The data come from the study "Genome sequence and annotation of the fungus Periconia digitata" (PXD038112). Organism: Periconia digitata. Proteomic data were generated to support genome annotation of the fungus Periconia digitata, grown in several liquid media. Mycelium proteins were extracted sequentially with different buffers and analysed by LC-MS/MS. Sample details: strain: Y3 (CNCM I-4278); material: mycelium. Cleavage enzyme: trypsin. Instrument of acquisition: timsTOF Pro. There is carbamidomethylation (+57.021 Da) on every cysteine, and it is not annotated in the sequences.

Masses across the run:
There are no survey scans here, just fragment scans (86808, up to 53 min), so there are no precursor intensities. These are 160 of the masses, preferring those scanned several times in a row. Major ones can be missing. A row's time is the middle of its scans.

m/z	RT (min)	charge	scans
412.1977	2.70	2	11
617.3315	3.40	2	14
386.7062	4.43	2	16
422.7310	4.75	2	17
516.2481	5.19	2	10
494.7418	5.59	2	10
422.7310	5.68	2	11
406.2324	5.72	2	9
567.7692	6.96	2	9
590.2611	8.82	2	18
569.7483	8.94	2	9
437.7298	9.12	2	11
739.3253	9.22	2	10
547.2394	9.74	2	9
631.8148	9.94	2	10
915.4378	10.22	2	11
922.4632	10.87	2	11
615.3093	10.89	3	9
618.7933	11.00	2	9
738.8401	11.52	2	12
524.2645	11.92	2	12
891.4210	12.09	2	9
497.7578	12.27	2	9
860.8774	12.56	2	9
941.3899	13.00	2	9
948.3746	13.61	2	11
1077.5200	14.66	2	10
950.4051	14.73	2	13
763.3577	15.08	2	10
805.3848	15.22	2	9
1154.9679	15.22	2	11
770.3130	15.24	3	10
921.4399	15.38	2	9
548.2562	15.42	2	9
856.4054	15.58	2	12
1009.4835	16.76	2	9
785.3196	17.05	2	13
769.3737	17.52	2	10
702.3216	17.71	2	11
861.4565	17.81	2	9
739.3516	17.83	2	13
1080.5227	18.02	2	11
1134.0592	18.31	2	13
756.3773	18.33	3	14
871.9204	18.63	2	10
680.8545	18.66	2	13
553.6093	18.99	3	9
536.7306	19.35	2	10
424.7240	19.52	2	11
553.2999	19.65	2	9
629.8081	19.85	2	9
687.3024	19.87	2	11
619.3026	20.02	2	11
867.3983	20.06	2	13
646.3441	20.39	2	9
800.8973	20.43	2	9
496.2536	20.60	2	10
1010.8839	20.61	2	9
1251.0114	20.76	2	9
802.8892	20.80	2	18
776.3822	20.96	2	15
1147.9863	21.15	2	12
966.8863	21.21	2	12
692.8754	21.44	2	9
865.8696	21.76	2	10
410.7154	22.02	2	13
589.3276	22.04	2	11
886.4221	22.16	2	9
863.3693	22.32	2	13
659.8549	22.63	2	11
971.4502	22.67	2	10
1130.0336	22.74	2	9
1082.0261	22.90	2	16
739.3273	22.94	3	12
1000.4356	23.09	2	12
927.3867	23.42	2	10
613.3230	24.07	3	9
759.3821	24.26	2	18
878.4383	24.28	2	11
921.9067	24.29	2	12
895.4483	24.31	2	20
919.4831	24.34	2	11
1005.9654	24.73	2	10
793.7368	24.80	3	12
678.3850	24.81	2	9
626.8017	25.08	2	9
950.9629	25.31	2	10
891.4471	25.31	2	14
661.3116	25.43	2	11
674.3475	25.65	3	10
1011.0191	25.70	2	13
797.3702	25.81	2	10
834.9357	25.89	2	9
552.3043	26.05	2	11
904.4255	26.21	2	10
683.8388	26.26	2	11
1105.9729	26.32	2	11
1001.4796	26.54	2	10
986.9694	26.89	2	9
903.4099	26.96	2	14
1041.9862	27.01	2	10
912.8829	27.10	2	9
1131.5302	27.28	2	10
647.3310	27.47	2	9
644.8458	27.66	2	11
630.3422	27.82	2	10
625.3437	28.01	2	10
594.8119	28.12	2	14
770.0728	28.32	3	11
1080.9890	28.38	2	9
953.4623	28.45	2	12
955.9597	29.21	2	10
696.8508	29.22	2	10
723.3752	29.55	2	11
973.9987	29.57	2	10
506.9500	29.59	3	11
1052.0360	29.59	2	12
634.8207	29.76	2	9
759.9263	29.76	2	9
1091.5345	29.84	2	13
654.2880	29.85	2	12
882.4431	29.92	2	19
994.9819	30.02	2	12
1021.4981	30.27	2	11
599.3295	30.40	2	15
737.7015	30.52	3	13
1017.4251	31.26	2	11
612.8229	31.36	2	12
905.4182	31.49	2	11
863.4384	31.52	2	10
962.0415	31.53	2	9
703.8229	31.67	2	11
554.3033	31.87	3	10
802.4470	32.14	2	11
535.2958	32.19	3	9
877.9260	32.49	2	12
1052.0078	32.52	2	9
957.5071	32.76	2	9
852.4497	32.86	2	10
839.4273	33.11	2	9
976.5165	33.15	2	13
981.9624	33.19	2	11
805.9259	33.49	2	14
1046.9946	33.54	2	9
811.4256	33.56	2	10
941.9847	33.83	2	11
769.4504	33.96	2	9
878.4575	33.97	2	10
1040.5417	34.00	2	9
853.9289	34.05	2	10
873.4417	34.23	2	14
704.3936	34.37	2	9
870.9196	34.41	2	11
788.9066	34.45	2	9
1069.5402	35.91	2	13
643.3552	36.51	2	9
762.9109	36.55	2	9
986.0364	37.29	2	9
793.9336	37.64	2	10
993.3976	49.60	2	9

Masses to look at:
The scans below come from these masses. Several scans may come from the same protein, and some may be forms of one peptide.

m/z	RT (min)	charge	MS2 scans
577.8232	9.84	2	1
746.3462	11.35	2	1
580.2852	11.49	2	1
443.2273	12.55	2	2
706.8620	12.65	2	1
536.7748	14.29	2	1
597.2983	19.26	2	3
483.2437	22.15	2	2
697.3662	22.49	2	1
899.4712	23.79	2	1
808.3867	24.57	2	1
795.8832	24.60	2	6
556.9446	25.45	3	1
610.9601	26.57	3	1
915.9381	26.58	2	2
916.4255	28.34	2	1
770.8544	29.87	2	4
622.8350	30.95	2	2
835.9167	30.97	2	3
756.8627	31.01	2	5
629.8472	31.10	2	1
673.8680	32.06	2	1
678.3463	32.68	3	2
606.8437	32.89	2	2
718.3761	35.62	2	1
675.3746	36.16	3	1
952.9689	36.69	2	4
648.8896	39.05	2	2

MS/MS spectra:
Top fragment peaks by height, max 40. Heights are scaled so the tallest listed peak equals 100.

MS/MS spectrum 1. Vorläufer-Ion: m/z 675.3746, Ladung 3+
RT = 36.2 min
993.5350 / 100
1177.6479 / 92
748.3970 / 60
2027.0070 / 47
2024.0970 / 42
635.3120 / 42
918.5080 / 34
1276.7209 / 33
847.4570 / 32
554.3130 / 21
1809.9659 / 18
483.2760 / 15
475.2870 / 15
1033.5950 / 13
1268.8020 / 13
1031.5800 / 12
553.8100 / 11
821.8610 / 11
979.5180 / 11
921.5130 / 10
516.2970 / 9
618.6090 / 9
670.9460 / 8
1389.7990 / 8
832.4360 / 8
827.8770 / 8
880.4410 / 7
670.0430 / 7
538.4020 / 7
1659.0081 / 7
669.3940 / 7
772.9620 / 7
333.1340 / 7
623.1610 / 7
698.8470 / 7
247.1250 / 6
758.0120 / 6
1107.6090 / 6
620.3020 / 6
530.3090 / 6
Annotated peaks:
y5 475.29
y6 +C 635.31
y7 +I 748.40
y8 +V 847.46
y9 +A 918.51
y10 +I 1031.58
y10²⁺ 516.30
y17 1809.97
b8 880.44
b9 +I 993.54
b10²⁺ +I 553.81
b11 +A 1177.65
b12 +V 1276.72
b13 +I 1389.80
prec 2024.10
Sequences that fit: {"LTAERPDPIIAVICGAVTK": "90%"}
From: Acetyl-CoA carboxylase (PDIGIT_LOCUS14236, A0A9W4UQD9)

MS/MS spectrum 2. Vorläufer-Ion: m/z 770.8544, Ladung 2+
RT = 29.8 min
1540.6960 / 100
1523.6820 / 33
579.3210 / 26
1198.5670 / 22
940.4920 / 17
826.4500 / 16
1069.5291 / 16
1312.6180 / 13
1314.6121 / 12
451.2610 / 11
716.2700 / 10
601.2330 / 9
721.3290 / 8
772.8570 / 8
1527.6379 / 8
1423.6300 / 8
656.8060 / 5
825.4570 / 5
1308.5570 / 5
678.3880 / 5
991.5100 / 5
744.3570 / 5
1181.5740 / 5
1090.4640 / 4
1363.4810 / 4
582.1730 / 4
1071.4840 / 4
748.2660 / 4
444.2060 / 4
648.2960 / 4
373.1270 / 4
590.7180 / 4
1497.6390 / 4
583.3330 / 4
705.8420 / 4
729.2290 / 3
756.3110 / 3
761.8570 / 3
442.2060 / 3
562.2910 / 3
Annotated peaks:
y3 +LYR 451.26
y4 +Q 579.32
y5 +V 678.39
y6 +F 825.46
y7 +D 940.49
y8 +E 1069.53
y9 +E 1198.57
y10 +N 1312.62
y10²⁺ 656.81
y11²⁺ +E 721.33
b6 716.27
b9 +FVQ 1090.46
y4-NH3 562.29
y10-NH3²⁺ 648.30
y11-H2O 1423.63
prec-H2O²⁺ 761.86
Sequences that fit: {"VENEEDFVQLYR": "99%"}
From: Acetyl-CoA carboxylase (PDIGIT_LOCUS14236, A0A9W4UQD9)

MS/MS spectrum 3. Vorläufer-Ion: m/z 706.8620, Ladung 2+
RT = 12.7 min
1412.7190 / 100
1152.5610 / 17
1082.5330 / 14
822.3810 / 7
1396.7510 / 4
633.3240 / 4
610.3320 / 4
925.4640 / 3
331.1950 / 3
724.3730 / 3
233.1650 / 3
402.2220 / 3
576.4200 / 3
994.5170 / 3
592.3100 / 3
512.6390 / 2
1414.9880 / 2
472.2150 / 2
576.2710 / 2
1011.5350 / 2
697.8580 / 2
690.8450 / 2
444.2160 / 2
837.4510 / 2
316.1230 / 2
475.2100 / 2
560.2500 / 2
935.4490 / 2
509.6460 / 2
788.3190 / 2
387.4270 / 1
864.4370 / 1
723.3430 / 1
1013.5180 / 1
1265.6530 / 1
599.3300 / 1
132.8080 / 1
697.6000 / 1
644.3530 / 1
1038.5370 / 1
Annotated peaks:
y3 +PSK 331.20
y6 +HAA 610.33
y7 +N 724.37
y8 +L 837.45
y10 +NS 1038.54
y12 +GG 1152.56
y13 +I 1265.65
y13²⁺ 633.32
b6 576.27
b11 1082.53
y6-H2O 592.31
b5-NH3 472.22
a2 233.17
prec-H2O²⁺ 697.86
prec 1412.72
internal GGNS 316.12
Sequences that fit: {"FIGGNSLNHAAPSK": "99%"}
From: Acetyl-CoA carboxylase (PDIGIT_LOCUS14236, A0A9W4UQD9)

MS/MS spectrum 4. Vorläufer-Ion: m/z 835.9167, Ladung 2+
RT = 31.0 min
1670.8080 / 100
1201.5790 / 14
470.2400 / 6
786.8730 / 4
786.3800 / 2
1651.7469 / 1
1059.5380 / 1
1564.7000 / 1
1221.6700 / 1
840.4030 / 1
Annotated peaks:
y11 1201.58
y14²⁺ +PCI 786.38
b4 470.24
b7 +PWS 840.40
Sequences that fit: {"VPCIPWSGEGVDQVK": "60%", "none of these": "40%"}
From: Acetyl-CoA carboxylase (PDIGIT_LOCUS14236, A0A9W4UQD9), if the peptide is right

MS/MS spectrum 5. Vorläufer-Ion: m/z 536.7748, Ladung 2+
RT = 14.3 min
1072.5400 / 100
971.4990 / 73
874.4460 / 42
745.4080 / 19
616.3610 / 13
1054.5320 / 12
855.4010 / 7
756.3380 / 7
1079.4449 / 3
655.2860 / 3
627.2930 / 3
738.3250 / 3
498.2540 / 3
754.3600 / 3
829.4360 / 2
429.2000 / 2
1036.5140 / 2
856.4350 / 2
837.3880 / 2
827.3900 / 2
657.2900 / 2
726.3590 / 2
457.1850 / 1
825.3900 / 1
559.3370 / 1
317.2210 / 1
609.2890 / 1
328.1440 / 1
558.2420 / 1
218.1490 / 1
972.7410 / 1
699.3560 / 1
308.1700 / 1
Annotated peaks:
y2 +AK 218.15
y3 +V 317.22
y5 +LE 559.34
y6 +G 616.36
y7 +E 745.41
y8 +E 874.45
y9 +P 971.50
b3 +TPE 328.14
b4 +E 457.19
b6 +GL 627.29
b7 +E 756.34
b8 +V 855.40
y8-H2O 856.44
b6-H2O 609.29
b7-H2O 738.33
b8-H2O 837.39
prec 1072.54
internal PEEGLE 655.29
Sequences that fit: {"TPEEGLEVAK": "99%"}
From: Acetyl-CoA carboxylase (PDIGIT_LOCUS14236, A0A9W4UQD9)

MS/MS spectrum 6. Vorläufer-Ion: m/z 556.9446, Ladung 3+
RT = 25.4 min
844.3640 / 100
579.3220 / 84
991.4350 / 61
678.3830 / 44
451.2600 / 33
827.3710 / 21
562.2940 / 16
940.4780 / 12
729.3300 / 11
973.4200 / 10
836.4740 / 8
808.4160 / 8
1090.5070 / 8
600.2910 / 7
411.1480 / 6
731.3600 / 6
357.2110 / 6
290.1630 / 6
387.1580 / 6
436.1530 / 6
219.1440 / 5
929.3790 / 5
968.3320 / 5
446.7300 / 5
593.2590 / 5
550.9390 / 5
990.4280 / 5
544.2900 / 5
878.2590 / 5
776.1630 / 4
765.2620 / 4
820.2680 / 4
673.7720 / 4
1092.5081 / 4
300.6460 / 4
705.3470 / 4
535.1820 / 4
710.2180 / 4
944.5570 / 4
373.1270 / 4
Compared with scan 2, the neutral mass is about 128.12 Da heavier. Recurring here: scan 2's y3, y4, y5 and y7.
Annotated peaks:
y3 +LYR 451.26
y4 +Q 579.32
y4²⁺ 290.16
y5 +V 678.38
y7 +DF 940.48
b3 +KVE 357.21
b5 +NE 600.29
b5²⁺ 300.65
b6 +E 729.33
b7 +D 844.36
b8 +F 991.44
b9 +V 1090.51
y4-NH3 562.29
y6-NH3 808.42
b8-H2O 973.42
prec-H2O³⁺ 550.94
Sequences that fit: {"KVENEEDFVQLYR": "99%"}
From: Acetyl-CoA carboxylase (PDIGIT_LOCUS14236, A0A9W4UQD9)

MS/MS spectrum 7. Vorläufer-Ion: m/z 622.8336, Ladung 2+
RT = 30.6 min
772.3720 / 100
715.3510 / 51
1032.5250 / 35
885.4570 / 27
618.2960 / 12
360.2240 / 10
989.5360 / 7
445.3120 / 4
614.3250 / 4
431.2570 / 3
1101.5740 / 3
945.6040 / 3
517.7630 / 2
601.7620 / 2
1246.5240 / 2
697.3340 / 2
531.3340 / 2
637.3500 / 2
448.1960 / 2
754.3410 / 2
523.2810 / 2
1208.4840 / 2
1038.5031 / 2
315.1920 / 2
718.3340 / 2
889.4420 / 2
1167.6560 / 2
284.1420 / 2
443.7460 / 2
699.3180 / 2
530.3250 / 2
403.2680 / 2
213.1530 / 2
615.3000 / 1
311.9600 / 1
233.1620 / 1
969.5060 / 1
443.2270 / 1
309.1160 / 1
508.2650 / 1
Annotated peaks:
y6 618.30
y7 +P 715.35
y8 +G 772.37
y9 +I 885.46
y9²⁺ 443.23
y10 +F 1032.53
b3 +IVF 360.22
b5 +IG 530.33
y7-H2O 697.33
prec-NH3²⁺ 614.33
Sequences that fit: {"IVFIGPPGSAMR": "90%"}
From: Acetyl-CoA carboxylase (PDIGIT_LOCUS14236, A0A9W4UQD9)

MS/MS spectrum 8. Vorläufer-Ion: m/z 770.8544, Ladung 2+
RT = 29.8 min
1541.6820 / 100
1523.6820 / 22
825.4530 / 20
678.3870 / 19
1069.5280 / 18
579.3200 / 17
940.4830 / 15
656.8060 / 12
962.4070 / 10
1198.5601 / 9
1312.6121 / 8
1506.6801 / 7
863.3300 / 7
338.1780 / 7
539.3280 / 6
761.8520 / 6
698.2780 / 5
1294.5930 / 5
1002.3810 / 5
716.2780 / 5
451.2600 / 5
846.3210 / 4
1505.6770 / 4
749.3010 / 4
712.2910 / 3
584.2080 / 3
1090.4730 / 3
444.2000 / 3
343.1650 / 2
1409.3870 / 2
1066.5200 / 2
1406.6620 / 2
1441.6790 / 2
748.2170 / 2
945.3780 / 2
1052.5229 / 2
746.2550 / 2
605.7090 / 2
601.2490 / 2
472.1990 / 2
Same precursor as scan 2 and at about the same time. Recurring here: scan 2's y4, y5, y6, y7, y8, y9, y10 and y10²⁺.
Annotated peaks:
y2 +YR 338.18
y3 +L 451.26
y4 +Q 579.32
y5 +V 678.39
y6 +F 825.45
y7 +D 940.48
y8 +E 1069.53
y9 +E 1198.56
y10 +N 1312.61
y10²⁺ 656.81
y11 +E 1441.68
b3 +VEN 343.17
b4 +E 472.20
b5 +E 601.25
b6 +D 716.28
b7 +F 863.33
b8 +V 962.41
b9 +Q 1090.47
y8-NH3 1052.52
y10-H2O 1294.59
b5-NH3 584.21
b7-NH3 846.32
b8-NH3 945.38
prec-H2O²⁺ 761.85
Sequences that fit: {"VENEEDFVQLYR": "99%"}
From: Acetyl-CoA carboxylase (PDIGIT_LOCUS14236, A0A9W4UQD9)

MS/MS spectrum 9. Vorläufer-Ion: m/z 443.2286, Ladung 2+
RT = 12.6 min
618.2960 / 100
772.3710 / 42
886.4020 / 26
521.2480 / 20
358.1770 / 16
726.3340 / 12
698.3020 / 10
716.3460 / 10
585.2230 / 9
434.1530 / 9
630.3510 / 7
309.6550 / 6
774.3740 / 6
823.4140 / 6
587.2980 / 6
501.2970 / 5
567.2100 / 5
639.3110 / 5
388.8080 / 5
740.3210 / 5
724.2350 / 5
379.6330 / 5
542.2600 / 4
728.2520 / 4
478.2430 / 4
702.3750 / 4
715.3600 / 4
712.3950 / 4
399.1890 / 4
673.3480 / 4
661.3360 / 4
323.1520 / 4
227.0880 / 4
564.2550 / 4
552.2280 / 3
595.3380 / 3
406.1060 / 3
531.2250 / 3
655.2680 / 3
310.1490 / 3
Against scan 7, the neutral mass is about 359.21 Da lighter. Recurring here: scan 7's y6, y7 and y8.
Annotated peaks:
y5 521.25
y6 +P 618.30
y6²⁺ 309.66
y7 +P 715.36
y7²⁺ 358.18
y8 +G 772.37
Sequences that fit: {"IGPPGSAMR": "98%"}
From: Acetyl-CoA carboxylase (PDIGIT_LOCUS14236, A0A9W4UQD9)

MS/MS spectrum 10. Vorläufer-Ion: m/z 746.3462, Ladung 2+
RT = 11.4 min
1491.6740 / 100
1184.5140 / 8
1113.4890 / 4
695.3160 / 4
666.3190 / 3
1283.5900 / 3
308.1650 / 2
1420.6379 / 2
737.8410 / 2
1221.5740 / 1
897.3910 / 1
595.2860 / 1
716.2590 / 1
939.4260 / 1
Annotated peaks:
y9 1113.49
y10 +A 1184.51
y11 +V 1283.59
y12 +H 1420.64
b6 595.29
b7 +A 666.32
b9 +CI 939.43
prec-NH3²⁺ 737.84
Sequences that fit: {"AHVASEACINEYK": "99%"}
From: Acetyl-CoA carboxylase (PDIGIT_LOCUS14236, A0A9W4UQD9)

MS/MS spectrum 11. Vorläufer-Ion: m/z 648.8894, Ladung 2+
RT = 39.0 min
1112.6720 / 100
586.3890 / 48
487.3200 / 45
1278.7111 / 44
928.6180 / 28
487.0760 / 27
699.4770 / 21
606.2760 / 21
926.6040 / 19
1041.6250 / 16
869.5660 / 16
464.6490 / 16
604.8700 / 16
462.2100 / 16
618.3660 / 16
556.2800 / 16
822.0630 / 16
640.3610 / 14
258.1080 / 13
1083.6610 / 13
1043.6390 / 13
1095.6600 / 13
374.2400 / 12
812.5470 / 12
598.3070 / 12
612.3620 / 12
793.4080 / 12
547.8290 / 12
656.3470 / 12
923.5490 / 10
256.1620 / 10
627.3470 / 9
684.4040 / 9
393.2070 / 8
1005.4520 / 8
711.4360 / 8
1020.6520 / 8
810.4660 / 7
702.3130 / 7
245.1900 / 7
Annotated peaks:
y4 374.24
y5 +L 487.32
y6 +V 586.39
y7 +L 699.48
y8 +L 812.55
y9 +G 869.57
y10 +G 926.60
y11 +D 1041.63
y12 +A 1112.67
b3 +ALA 256.16
b7 598.31
b9 +LV 810.47
b10 +L 923.55
y12-NH3 1095.66
y12-H2O²⁺ 547.83
y13-NH3²⁺ 604.87
Sequences that fit: {"ALADGGLLVLLGGK": "99%"}
From: Acetyl-CoA carboxylase (PDIGIT_LOCUS14236, A0A9W4UQD9)

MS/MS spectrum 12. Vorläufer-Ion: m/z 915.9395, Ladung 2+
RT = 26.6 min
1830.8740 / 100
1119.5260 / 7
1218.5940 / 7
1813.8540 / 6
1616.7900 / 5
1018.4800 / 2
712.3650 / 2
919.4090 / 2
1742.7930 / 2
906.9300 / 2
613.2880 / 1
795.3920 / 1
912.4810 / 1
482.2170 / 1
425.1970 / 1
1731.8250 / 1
Annotated peaks:
y3 +YDK 425.20
y7 919.41
y8 +V 1018.48
y9 +T 1119.53
y10 +V 1218.59
y14 1616.79
y15 +D 1731.83
b6 613.29
b7 +V 712.37
b9 +TV 912.48
b8-H2O 795.39
prec-H2O²⁺ 906.93
prec 1830.87
Sequences that fit: {"VDNNGIVTVEDHIYDK": "90%"}
From: Acetyl-CoA carboxylase (PDIGIT_LOCUS14236, A0A9W4UQD9)

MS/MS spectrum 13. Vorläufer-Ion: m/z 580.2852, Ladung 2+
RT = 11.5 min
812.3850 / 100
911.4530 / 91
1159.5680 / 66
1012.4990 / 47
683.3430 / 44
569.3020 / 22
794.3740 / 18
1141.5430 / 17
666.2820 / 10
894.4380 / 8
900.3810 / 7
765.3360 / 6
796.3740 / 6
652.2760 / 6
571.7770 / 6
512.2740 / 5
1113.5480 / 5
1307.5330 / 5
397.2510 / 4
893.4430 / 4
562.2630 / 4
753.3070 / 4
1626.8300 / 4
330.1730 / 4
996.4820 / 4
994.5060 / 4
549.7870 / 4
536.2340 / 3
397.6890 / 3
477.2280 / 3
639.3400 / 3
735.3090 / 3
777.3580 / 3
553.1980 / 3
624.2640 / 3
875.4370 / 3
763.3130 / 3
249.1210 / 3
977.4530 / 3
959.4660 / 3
Annotated peaks:
y3 +HIK 397.25
y4 +D 512.27
y5 +G 569.30
y6 +N 683.34
y7 +E 812.39
y8 +V 911.45
y9 +T 1012.50
b2 +FT 249.12
b4 +VE 477.23
b7 +NGD 763.31
b8 +H 900.38
y7-H2O 794.37
y7-H2O²⁺ 397.69
y8-H2O 893.44
y8-NH3 894.44
y9-H2O 994.51
b3-H2O 330.17
prec-NH3²⁺ 571.78
prec 1159.57
Sequences that fit: {"FTVENGDHIK": "99%"}
From: Acetyl-CoA carboxylase (PDIGIT_LOCUS14236, A0A9W4UQD9)

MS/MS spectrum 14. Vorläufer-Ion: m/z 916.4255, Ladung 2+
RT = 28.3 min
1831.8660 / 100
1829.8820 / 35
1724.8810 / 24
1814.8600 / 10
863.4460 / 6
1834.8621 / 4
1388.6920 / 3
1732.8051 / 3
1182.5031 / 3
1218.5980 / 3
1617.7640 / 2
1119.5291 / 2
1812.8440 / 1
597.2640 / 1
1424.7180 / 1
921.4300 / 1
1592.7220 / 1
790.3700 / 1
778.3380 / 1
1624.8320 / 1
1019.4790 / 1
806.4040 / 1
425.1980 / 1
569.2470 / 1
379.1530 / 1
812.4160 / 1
Compared with scan 12, the neutral mass is about 0.97 Da heavier. The peaks in common include scan 12's y3, y9 and y10. Moved by the same mass: that scan's y14 to 1617.76, y15 to 1732.81.
Annotated peaks:
y3 +YDK 425.20
y6 +DHI 790.37
y9 +TVE 1119.53
y10 +V 1218.60
y12 +GI 1388.69
y14 +NN(+0.98) 1617.76
y15 +D 1732.81
prec 1831.87
Sequences that fit: {"VDNN(+0.98)GIVTVEDHIYDK": "75%", "VDN(+0.98)NGIVTVEDHIYDK": "15%"}
Localization is not certain.
From: Acetyl-CoA carboxylase (PDIGIT_LOCUS14236, A0A9W4UQD9)

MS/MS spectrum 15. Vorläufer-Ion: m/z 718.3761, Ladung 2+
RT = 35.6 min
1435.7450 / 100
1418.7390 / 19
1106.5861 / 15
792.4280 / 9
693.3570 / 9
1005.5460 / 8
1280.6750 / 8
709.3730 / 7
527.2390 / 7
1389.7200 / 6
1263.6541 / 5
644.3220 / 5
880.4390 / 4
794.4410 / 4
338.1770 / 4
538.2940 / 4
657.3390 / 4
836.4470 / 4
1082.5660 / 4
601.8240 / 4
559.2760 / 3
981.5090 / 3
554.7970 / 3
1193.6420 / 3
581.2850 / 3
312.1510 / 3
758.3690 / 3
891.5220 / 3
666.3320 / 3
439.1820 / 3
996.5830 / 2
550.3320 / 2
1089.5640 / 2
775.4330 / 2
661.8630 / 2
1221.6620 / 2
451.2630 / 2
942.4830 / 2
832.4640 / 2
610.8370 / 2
Annotated peaks:
y6 693.36
y7 +V 792.43
y8 +V 891.52
y9 +N 1005.55
y10 +T 1106.59
b6 644.32
b8 +VH 880.44
b9 +T 981.51
b11 +VL 1193.64
b12 +S 1280.68
y3-H2O 338.18
y5-H2O 538.29
y10-NH3 1089.56
y11-NH3²⁺ 601.82
b3-H2O 312.15
b5-H2O 527.24
b12-NH3 1263.65
prec-H2O²⁺ 709.37
prec 1435.75
internal HTVL 451.26
Sequences that fit: {"DTITNVVHTVLSH": "99%"}
From: Acetyl-CoA carboxylase (PDIGIT_LOCUS14236, A0A9W4UQD9)

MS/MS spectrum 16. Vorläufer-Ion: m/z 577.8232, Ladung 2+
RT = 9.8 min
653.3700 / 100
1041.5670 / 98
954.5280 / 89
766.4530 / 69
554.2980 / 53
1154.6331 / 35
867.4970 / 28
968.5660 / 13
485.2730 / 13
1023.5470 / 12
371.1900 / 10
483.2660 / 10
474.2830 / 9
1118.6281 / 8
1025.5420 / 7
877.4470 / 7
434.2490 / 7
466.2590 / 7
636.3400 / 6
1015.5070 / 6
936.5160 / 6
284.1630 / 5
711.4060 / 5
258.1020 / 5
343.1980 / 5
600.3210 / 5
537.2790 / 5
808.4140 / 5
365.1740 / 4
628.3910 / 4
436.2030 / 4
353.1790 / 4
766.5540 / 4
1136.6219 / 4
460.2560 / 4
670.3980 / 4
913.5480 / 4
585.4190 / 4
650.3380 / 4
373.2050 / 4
Annotated peaks:
y4 483.27
y5 +A 554.30
y6 +V 653.37
y7 +I 766.45
y8 +T 867.50
y8²⁺ 434.25
y9 +S 954.53
y10 +S 1041.57
y5-NH3 537.28
y6-NH3 636.34
y9-H2O 936.52
y10-H2O 1023.55
b4-H2O 371.19
b9-H2O²⁺ 460.26
Sequences that fit: {"ISSTIVAQHAK": "99%"}
From: Acetyl-CoA carboxylase (PDIGIT_LOCUS14236, A0A9W4UQD9)

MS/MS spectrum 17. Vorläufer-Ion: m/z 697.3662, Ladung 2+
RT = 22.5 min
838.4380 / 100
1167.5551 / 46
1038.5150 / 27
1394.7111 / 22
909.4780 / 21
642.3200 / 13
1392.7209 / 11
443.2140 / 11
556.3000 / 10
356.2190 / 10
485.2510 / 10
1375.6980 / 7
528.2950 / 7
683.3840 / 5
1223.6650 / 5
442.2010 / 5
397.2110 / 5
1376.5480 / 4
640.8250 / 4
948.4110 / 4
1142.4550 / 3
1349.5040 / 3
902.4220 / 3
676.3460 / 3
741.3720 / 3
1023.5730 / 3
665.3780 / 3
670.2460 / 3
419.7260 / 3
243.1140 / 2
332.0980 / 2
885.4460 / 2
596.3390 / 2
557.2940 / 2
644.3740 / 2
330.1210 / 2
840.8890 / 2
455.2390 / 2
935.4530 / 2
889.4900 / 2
Annotated peaks:
y4 442.20
y6 +TV 642.32
y8 +PV 838.44
y8²⁺ 419.73
y9 +A 909.48
y9²⁺ 455.24
y10 +E 1038.52
y11 +E 1167.56
y12²⁺ +I 640.83
b3 +IIE 356.22
b4 +E 485.25
b5 +A 556.30
b10 1023.57
internal IEEA 443.21
internal PVTVAQ 596.34
Sequences that fit: {"IIEEAPVTVAQSH": "99%"}
From: Acetyl-CoA carboxylase (PDIGIT_LOCUS14236, A0A9W4UQD9)

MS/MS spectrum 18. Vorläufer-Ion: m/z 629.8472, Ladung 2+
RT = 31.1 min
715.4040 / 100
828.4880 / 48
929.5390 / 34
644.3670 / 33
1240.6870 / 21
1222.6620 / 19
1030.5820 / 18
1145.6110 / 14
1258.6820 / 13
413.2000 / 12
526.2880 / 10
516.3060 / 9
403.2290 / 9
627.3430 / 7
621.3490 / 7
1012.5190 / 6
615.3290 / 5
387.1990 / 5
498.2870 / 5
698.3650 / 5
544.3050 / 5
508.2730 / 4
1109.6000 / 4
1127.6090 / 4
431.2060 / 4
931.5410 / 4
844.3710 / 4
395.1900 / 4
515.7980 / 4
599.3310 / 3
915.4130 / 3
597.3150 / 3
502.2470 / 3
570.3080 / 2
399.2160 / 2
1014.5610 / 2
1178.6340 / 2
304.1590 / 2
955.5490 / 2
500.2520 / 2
Annotated peaks:
y2 +ER 304.16
y3 +V 403.23
y4 +I 516.31
y5 +Q 644.37
y6 +A 715.40
y7 +L 828.49
y8 +T 929.54
y9 +T 1030.58
y9²⁺ 515.80
y10 +D 1145.61
b4 431.21
b5 +L 544.31
b6 +A 615.33
b9 +QIV 955.55
y5-NH3 627.34
y6-NH3 698.37
y10-H2O 1127.61
b4-H2O 413.20
b5-H2O 526.29
b6-H2O 597.32
prec-NH3²⁺ 621.35
Sequences that fit: {"LDTTLAQIVER": "99%"}
From: Acetyl-CoA carboxylase (PDIGIT_LOCUS14236, A0A9W4UQD9)

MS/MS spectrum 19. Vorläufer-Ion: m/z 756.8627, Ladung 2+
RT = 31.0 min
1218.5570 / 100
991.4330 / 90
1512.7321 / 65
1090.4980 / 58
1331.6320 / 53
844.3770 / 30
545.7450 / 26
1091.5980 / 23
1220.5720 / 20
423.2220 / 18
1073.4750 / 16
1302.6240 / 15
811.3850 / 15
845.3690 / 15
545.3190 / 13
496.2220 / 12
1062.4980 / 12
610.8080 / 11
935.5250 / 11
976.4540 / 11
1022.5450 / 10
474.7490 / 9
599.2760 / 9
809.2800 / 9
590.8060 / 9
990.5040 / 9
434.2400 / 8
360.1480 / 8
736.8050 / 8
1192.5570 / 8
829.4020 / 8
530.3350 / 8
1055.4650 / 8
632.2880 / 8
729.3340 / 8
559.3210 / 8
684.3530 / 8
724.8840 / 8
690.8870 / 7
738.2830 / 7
Against scan 6, this peptide measures about 156.10 Da lighter. Recurring here: scan 6's b6, b7, b8 and b9. Moved by the same mass: scan 6's y4 to 423.22 (y3 here).
Annotated peaks:
y3 +QLY 423.22
b6 729.33
b7 +D 844.38
b8 +F 991.43
b8²⁺ 496.22
b9 +V 1090.50
b10 +Q 1218.56
b11 +L 1331.63
b9-NH3 1073.48
a9 1062.50
Sequences that fit: {"KVENEEDFVQLY": "99%"}
From: Acetyl-CoA carboxylase (PDIGIT_LOCUS14236, A0A9W4UQD9)

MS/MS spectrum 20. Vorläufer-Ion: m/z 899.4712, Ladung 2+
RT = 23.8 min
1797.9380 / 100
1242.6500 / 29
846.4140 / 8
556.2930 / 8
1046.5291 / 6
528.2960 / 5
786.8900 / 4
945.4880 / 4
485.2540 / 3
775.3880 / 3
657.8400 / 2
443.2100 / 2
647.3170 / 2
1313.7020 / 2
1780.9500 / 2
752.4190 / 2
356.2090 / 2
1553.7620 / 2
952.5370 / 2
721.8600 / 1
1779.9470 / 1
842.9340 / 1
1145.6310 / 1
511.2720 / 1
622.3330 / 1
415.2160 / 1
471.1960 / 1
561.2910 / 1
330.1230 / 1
Against scan 17, the neutral mass is about 404.21 Da heavier. Shared peaks include that scan's b3, b4 and b5. Shifted by that mass, divided by the ion's charge: scan 17's y4 to 846.41 (y7 here), y6 to 1046.53 (y9 here), y8 to 1242.65 (y11 here), y9 to 1313.70 (y12 here), y12²⁺ to 842.93 (y15²⁺ here).
Annotated peaks:
y5 647.32
y6 +Q 775.39
y7 +A 846.41
y8 +V 945.49
y9 +T 1046.53
y11 +PV 1242.65
y12 +A 1313.70
y13²⁺ +E 721.86
y15²⁺ +IE 842.93
b3 +IIE 356.21
b4 +E 485.25
b5 +A 556.29
b7 +PV 752.42
b9 +TV 952.54
y14-H2O 1553.76
a5 528.30
prec 1797.94
internal IEEA 443.21
Sequences that fit: {"IIEEAPVTVAQSHTFR": "99%"}
From: Acetyl-CoA carboxylase (PDIGIT_LOCUS14236, A0A9W4UQD9)

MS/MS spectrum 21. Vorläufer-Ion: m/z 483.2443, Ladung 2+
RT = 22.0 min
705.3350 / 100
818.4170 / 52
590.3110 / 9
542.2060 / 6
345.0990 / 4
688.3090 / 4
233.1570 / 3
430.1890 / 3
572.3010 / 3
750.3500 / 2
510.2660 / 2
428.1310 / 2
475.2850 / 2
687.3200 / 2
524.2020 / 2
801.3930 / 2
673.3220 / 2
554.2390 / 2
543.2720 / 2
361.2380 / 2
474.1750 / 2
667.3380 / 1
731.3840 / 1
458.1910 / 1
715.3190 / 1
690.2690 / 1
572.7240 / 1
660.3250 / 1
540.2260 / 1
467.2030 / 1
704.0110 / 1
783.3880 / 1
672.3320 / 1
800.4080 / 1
Annotated peaks:
y3 +LTK 361.24
y4 +N 475.29
y5 +D 590.31
y6 +D 705.34
y7 +L 818.42
y5-H2O 572.30
y6-H2O 687.32
y6-NH3 688.31
y7-H2O 800.41
y7-NH3 801.39
internal DDN 345.10
Sequences that fit: {"FLDDNLTK": "99%"}
From: Acetyl-CoA carboxylase (PDIGIT_LOCUS14236, A0A9W4UQD9)

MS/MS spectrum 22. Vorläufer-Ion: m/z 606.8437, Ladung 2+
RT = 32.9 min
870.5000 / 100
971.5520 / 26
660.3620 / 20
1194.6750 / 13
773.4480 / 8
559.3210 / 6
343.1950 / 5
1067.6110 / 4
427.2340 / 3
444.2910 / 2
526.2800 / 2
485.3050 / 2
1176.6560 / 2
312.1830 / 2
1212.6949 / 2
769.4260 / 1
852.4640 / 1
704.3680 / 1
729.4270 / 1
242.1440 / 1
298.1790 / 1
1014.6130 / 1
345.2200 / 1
Annotated peaks:
y3 +IGR 345.22
y4 +V 444.29
y5 +D 559.32
y6 +T 660.36
y7 +L 773.45
y8 +P 870.50
y9 +T 971.55
b4 343.20
y8-NH3²⁺ 427.23
y10-NH3 1067.61
prec 1212.69
Sequences that fit: {"AGLTPLTDVIGR": "99%"}
From: Acetyl-CoA carboxylase (PDIGIT_LOCUS14236, A0A9W4UQD9)

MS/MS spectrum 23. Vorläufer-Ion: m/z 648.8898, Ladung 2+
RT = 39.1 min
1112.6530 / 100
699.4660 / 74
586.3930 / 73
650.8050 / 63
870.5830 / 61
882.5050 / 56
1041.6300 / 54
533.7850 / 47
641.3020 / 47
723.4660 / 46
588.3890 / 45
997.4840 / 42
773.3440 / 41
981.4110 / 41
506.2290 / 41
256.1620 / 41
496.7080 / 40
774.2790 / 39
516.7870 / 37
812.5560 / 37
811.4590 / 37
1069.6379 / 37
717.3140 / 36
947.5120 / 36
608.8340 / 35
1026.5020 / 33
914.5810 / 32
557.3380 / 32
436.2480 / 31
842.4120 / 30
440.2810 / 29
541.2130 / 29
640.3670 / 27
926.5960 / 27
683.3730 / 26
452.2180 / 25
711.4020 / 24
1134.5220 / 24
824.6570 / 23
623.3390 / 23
The same precursor as scan 11 and at about the same time. The peaks in common include scan 11's b3, y6, y7, y8, y10, y11 and y12.
Annotated peaks:
y6 586.39
y7 +L 699.47
y8 +L 812.56
y10 +GG 926.60
y11 +D 1041.63
y12 +A 1112.65
b3 +ALA 256.16
b8 711.40
Sequences that fit: {"ALADGGLLVLLGGK": "90%"}
From: Acetyl-CoA carboxylase (PDIGIT_LOCUS14236, A0A9W4UQD9)

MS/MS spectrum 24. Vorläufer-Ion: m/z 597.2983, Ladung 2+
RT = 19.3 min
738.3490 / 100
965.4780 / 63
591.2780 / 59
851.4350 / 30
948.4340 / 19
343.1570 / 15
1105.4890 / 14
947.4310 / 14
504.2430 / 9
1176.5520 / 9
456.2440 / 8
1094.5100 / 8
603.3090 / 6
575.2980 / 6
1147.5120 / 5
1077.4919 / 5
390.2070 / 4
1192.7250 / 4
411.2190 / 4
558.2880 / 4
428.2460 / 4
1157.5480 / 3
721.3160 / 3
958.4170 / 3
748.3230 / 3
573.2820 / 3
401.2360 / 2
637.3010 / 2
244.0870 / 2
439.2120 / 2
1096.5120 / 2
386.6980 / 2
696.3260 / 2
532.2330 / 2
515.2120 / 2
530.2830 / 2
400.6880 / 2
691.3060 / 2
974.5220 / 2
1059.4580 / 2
Annotated peaks:
y4 390.21
y5 +N 504.24
y6 +S 591.28
y7 +F 738.35
y8 +L 851.44
y9 +N 965.48
y10 +E 1094.51
b3 +VEN 343.16
b4 +L 456.24
b5 +F 603.31
y6-H2O 573.28
y7-NH3 721.32
y9-NH3 948.43
y10-NH3 1077.49
b4-NH3 439.21
a4 428.25
Sequences that fit: {"VENLFSNSAGR": "99%"}
From: Acetyl-CoA carboxylase (PDIGIT_LOCUS14236, A0A9W4UQD9)

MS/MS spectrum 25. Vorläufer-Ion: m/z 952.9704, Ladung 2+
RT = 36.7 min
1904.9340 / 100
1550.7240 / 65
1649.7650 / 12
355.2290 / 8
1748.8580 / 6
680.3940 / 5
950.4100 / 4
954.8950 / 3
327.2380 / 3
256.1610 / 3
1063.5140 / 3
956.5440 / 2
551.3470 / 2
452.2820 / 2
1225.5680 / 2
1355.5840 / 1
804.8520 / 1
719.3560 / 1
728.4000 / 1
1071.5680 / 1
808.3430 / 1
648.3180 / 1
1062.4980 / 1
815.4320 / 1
Annotated peaks:
y6 648.32
y7 +A 719.36
y10 +LDD 1062.50
y11 +Y 1225.57
y14 +PVE 1550.72
y15 +V 1649.77
y16 +V 1748.86
b3 +GVV 256.16
b4 +V 355.23
b5 +P 452.28
b6 +V 551.35
b7 +E 680.39
b9 +YL 956.54
b10 +D 1071.57
a4 327.24
prec 1904.93
Sequences that fit: {"GVVVPVEYLDDADESLGK": "99%"}
From: Acetyl-CoA carboxylase (PDIGIT_LOCUS14236, A0A9W4UQD9)

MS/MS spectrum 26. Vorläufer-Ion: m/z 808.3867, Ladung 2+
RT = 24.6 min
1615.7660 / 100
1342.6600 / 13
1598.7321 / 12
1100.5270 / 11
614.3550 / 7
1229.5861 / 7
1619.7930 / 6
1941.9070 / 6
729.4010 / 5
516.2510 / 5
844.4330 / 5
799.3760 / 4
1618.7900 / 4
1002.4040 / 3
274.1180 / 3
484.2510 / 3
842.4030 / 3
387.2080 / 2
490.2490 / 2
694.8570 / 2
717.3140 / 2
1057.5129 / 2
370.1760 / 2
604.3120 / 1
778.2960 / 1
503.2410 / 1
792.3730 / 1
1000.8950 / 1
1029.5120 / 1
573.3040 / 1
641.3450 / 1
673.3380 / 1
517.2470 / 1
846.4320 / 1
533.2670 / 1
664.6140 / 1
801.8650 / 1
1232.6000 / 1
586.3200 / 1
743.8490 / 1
Annotated peaks:
y5 614.36
y6 +D 729.40
y9 +QEN 1100.53
y10 +E 1229.59
y11 +L 1342.66
b2 +CL 274.12
b3 +L 387.21
b4 +E 516.25
b8 1002.40
prec-H2O²⁺ 799.38
prec 1615.77
Sequences that fit: {"CLLEQENDPTQLR": "80%", "none of these": "20%"}
From: Acetyl-CoA carboxylase (PDIGIT_LOCUS14236, A0A9W4UQD9), if the peptide is right

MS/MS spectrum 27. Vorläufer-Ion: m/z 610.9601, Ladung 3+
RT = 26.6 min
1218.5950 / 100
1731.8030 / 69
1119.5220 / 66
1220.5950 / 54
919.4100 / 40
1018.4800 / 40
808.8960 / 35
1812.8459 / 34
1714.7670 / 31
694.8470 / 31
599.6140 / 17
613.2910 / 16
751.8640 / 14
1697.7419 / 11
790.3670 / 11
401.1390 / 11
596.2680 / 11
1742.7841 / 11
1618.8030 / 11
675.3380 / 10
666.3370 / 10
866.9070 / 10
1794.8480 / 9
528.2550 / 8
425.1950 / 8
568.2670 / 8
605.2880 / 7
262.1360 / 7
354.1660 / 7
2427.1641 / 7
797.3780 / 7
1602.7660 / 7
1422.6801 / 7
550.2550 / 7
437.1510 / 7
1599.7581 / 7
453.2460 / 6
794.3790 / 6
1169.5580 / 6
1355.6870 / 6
Same neutral mass as scan 12, at another charge and at about the same time. Recurring here: that scan's b6, y3, y7, y8, y9, y10 and y15.
Annotated peaks:
y2 +DK 262.14
y3 +Y 425.20
y5 +HI 675.34
y6 +D 790.37
y7 +E 919.41
y8 +V 1018.48
y9 +T 1119.52
y10 +V 1218.60
y11²⁺ +I 666.34
y12²⁺ +G 694.85
y13²⁺ +N 751.86
y14²⁺ +N 808.90
y15 +D 1731.80
b6 613.29
y14-NH3 1599.76
y15-NH3 1714.77
b6-NH3 596.27
prec-NH3³⁺ 605.29
internal DNNG 401.14
Sequences that fit: {"VDNNGIVTVEDHIYDK": "99%"}
From: Acetyl-CoA carboxylase (PDIGIT_LOCUS14236, A0A9W4UQD9)

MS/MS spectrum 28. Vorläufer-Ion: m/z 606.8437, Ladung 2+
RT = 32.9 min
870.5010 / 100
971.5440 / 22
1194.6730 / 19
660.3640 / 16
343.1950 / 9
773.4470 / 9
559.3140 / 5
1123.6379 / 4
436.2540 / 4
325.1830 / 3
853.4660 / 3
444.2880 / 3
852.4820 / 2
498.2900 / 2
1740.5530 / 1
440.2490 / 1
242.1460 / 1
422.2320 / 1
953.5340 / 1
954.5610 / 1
Same precursor as scan 22 and at about the same time. Shared peaks include that scan's b4, y4, y5, y6, y7, y8 and y9.
Annotated peaks:
y4 444.29
y5 +D 559.31
y6 +T 660.36
y7 +L 773.45
y8 +P 870.50
y9 +T 971.54
b3 +AGL 242.15
b4 +T 343.20
b5 +P 440.25
y8-H2O 852.48
y8-NH3 853.47
y9-H2O 953.53
y11-H2O 1123.64
b4-H2O 325.18
b5-H2O 422.23
Sequences that fit: {"AGLTPLTDVIGR": "99%"}
From: Acetyl-CoA carboxylase (PDIGIT_LOCUS14236, A0A9W4UQD9)

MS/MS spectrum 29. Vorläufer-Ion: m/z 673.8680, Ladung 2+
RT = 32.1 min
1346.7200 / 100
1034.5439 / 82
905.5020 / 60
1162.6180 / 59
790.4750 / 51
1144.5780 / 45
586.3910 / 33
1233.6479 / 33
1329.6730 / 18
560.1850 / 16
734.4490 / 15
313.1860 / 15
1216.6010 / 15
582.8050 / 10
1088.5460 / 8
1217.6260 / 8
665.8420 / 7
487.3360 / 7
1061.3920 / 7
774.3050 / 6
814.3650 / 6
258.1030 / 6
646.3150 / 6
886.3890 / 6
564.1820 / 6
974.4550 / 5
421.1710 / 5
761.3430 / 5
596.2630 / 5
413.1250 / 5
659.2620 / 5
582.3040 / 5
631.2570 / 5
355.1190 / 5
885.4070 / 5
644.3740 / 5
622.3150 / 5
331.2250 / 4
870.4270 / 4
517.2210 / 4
Annotated peaks:
y5 586.39
y7 +GF 790.48
y8 +D 905.50
y9 +E 1034.54
y10 +Q 1162.62
y11 +A 1233.65
b3 +IAQ 313.19
b7 761.34
b9 +VN 974.46
y10-H2O 1144.58
y11-NH3 1216.60
b6-H2O 596.26
prec 1346.72
Sequences that fit: {"IAQEDGFVNLIK": "99%"}
From: Acetyl-CoA carboxylase (PDIGIT_LOCUS14236, A0A9W4UQD9)

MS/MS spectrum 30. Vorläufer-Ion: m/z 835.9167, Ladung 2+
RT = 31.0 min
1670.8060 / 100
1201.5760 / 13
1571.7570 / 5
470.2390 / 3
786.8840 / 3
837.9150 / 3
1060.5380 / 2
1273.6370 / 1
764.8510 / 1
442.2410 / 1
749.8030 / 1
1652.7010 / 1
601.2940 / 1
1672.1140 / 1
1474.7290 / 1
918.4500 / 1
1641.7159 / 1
Annotated peaks:
y9 918.45
y11 +PW 1201.58
y11²⁺ 601.29
y14 +PCI 1571.76
b4 470.24
prec 1670.81
Sequences that fit: {"VPCIPWSGEGVDQVK": "60%", "none of these": "40%"}
From: Acetyl-CoA carboxylase (PDIGIT_LOCUS14236, A0A9W4UQD9), if the peptide is right

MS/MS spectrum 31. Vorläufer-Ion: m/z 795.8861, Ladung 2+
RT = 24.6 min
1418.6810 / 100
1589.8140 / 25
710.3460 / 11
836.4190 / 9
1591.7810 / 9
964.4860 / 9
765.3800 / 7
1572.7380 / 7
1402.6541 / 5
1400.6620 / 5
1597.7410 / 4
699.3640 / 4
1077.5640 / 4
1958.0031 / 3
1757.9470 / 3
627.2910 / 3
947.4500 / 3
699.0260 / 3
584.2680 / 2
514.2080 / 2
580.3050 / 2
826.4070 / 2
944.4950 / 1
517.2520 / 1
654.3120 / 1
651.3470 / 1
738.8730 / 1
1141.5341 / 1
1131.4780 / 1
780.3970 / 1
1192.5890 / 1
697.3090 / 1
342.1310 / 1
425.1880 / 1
Annotated peaks:
y4 580.31
y5 +A 651.35
y6 +N 765.38
y7 +A 836.42
y8 +Q 964.49
y9 +L 1077.56
y10 +D 1192.59
y12 +PE 1418.68
b5 514.21
b6 +L 627.29
b8 +QA 826.41
y8-NH3 947.45
y12-H2O 1400.66
Sequences that fit: {"ATPEDLQANAEYIR": "99%"}
From: Acetyl-CoA carboxylase (PDIGIT_LOCUS14236, A0A9W4UQD9)

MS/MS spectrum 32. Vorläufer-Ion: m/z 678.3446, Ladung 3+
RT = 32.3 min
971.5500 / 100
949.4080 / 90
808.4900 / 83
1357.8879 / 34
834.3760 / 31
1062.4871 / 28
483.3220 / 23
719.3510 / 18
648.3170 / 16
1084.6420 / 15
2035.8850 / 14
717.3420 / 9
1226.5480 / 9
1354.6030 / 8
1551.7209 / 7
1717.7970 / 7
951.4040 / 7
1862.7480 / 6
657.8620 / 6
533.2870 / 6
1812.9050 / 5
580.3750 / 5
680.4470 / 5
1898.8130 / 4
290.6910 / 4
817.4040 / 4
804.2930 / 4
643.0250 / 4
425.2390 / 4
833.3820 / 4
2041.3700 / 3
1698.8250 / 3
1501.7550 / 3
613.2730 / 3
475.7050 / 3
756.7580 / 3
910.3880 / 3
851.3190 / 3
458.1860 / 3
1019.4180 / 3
Against scan 25, the neutral mass is about 128.09 Da heavier. Shared peaks include scan 25's y6, y7 and y10. Moved by the same mass: that scan's b4 to 483.32 (b5 here), b5 to 580.38 (b6 here), b7 to 808.49 (b8 here), b9 to 1084.64 (b10 here).
Annotated peaks:
y5 533.29
y6 +D 648.32
y7 +A 719.35
y8 +D 834.38
y9 +D 949.41
y10 +L 1062.49
y11²⁺ +Y 613.27
y12 +E 1354.60
b5 483.32
b6 +P 580.38
b6²⁺ 290.69
b8 +VE 808.49
b9 +Y 971.55
b10 +L 1084.64
b12²⁺ +DD 657.86
b16-H2O 1698.83
b17-NH3 1812.91
internal VPVE 425.24
internal PVEYLD 717.34
Sequences that fit: {"KGVVVPVEYLDDADESLGK": "99%"}
From: Acetyl-CoA carboxylase (PDIGIT_LOCUS14236, A0A9W4UQD9)

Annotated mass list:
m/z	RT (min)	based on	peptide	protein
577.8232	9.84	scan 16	ISSTIVAQHAK	Acetyl-CoA carboxylase (A0A9W4UQD9)
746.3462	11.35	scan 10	AHVASEACINEYK	Acetyl-CoA carboxylase (A0A9W4UQD9)
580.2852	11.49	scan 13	FTVENGDHIK	Acetyl-CoA carboxylase (A0A9W4UQD9)
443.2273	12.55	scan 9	IGPPGSAMR	Acetyl-CoA carboxylase (A0A9W4UQD9)
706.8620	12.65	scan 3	FIGGNSLNHAAPSK	Acetyl-CoA carboxylase (A0A9W4UQD9)
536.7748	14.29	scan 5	TPEEGLEVAK	Acetyl-CoA carboxylase (A0A9W4UQD9)
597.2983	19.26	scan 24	VENLFSNSAGR	Acetyl-CoA carboxylase (A0A9W4UQD9)
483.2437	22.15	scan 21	FLDDNLTK	Acetyl-CoA carboxylase (A0A9W4UQD9)
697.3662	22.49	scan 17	IIEEAPVTVAQSH	Acetyl-CoA carboxylase (A0A9W4UQD9)
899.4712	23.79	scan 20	IIEEAPVTVAQSHTFR	Acetyl-CoA carboxylase (A0A9W4UQD9)
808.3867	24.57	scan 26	CLLEQENDPTQLR (uncertain)	Acetyl-CoA carboxylase (A0A9W4UQD9), if the peptide is right
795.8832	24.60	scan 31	ATPEDLQANAEYIR	Acetyl-CoA carboxylase (A0A9W4UQD9)
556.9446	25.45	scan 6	KVENEEDFVQLYR	Acetyl-CoA carboxylase (A0A9W4UQD9)
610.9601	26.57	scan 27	VDNNGIVTVEDHIYDK	Acetyl-CoA carboxylase (A0A9W4UQD9)
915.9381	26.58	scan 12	VDNNGIVTVEDHIYDK	Acetyl-CoA carboxylase (A0A9W4UQD9)
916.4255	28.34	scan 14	VDNN(+0.98)GIVTVEDHIYDK (site uncertain)	Acetyl-CoA carboxylase (A0A9W4UQD9)
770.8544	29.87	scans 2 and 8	VENEEDFVQLYR	Acetyl-CoA carboxylase (A0A9W4UQD9)
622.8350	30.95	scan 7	IVFIGPPGSAMR	Acetyl-CoA carboxylase (A0A9W4UQD9)
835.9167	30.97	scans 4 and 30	VPCIPWSGEGVDQVK (uncertain)	Acetyl-CoA carboxylase (A0A9W4UQD9), if the peptide is right
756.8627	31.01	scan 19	KVENEEDFVQLY	Acetyl-CoA carboxylase (A0A9W4UQD9)
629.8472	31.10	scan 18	LDTTLAQIVER	Acetyl-CoA carboxylase (A0A9W4UQD9)
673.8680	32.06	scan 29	IAQEDGFVNLIK	Acetyl-CoA carboxylase (A0A9W4UQD9)
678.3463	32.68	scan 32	KGVVVPVEYLDDADESLGK	Acetyl-CoA carboxylase (A0A9W4UQD9)
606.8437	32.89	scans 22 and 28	AGLTPLTDVIGR	Acetyl-CoA carboxylase (A0A9W4UQD9)
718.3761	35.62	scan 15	DTITNVVHTVLSH	Acetyl-CoA carboxylase (A0A9W4UQD9)
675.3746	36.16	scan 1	LTAERPDPIIAVICGAVTK	Acetyl-CoA carboxylase (A0A9W4UQD9)
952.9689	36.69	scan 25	GVVVPVEYLDDADESLGK	Acetyl-CoA carboxylase (A0A9W4UQD9)
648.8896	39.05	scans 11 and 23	ALADGGLLVLLGGK	Acetyl-CoA carboxylase (A0A9W4UQD9)

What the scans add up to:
- Scans 1, 2, 3, 5, 6, 7, 8, 9, 10, 11, 12, 13, 14, 15, 16, 17, 18, 19, 20, 21, 22, 23, 24, 25, 27, 28, 29, 31 and 32: 24 peptides of Acetyl-CoA carboxylase (PDIGIT_LOCUS14236, A0A9W4UQD9). These scans cover residues 30-43, 96-109, 168-179, 185-195, 211-226, 231-240, 261-273, 325-340, 567-598, 654-667, 711-720, 738-749, 855-865, 885-892, 900-911, 934-944, 958-970 and 1186-1204 of its 2280 residues. Scans 4, 26 and 30 may belong here too.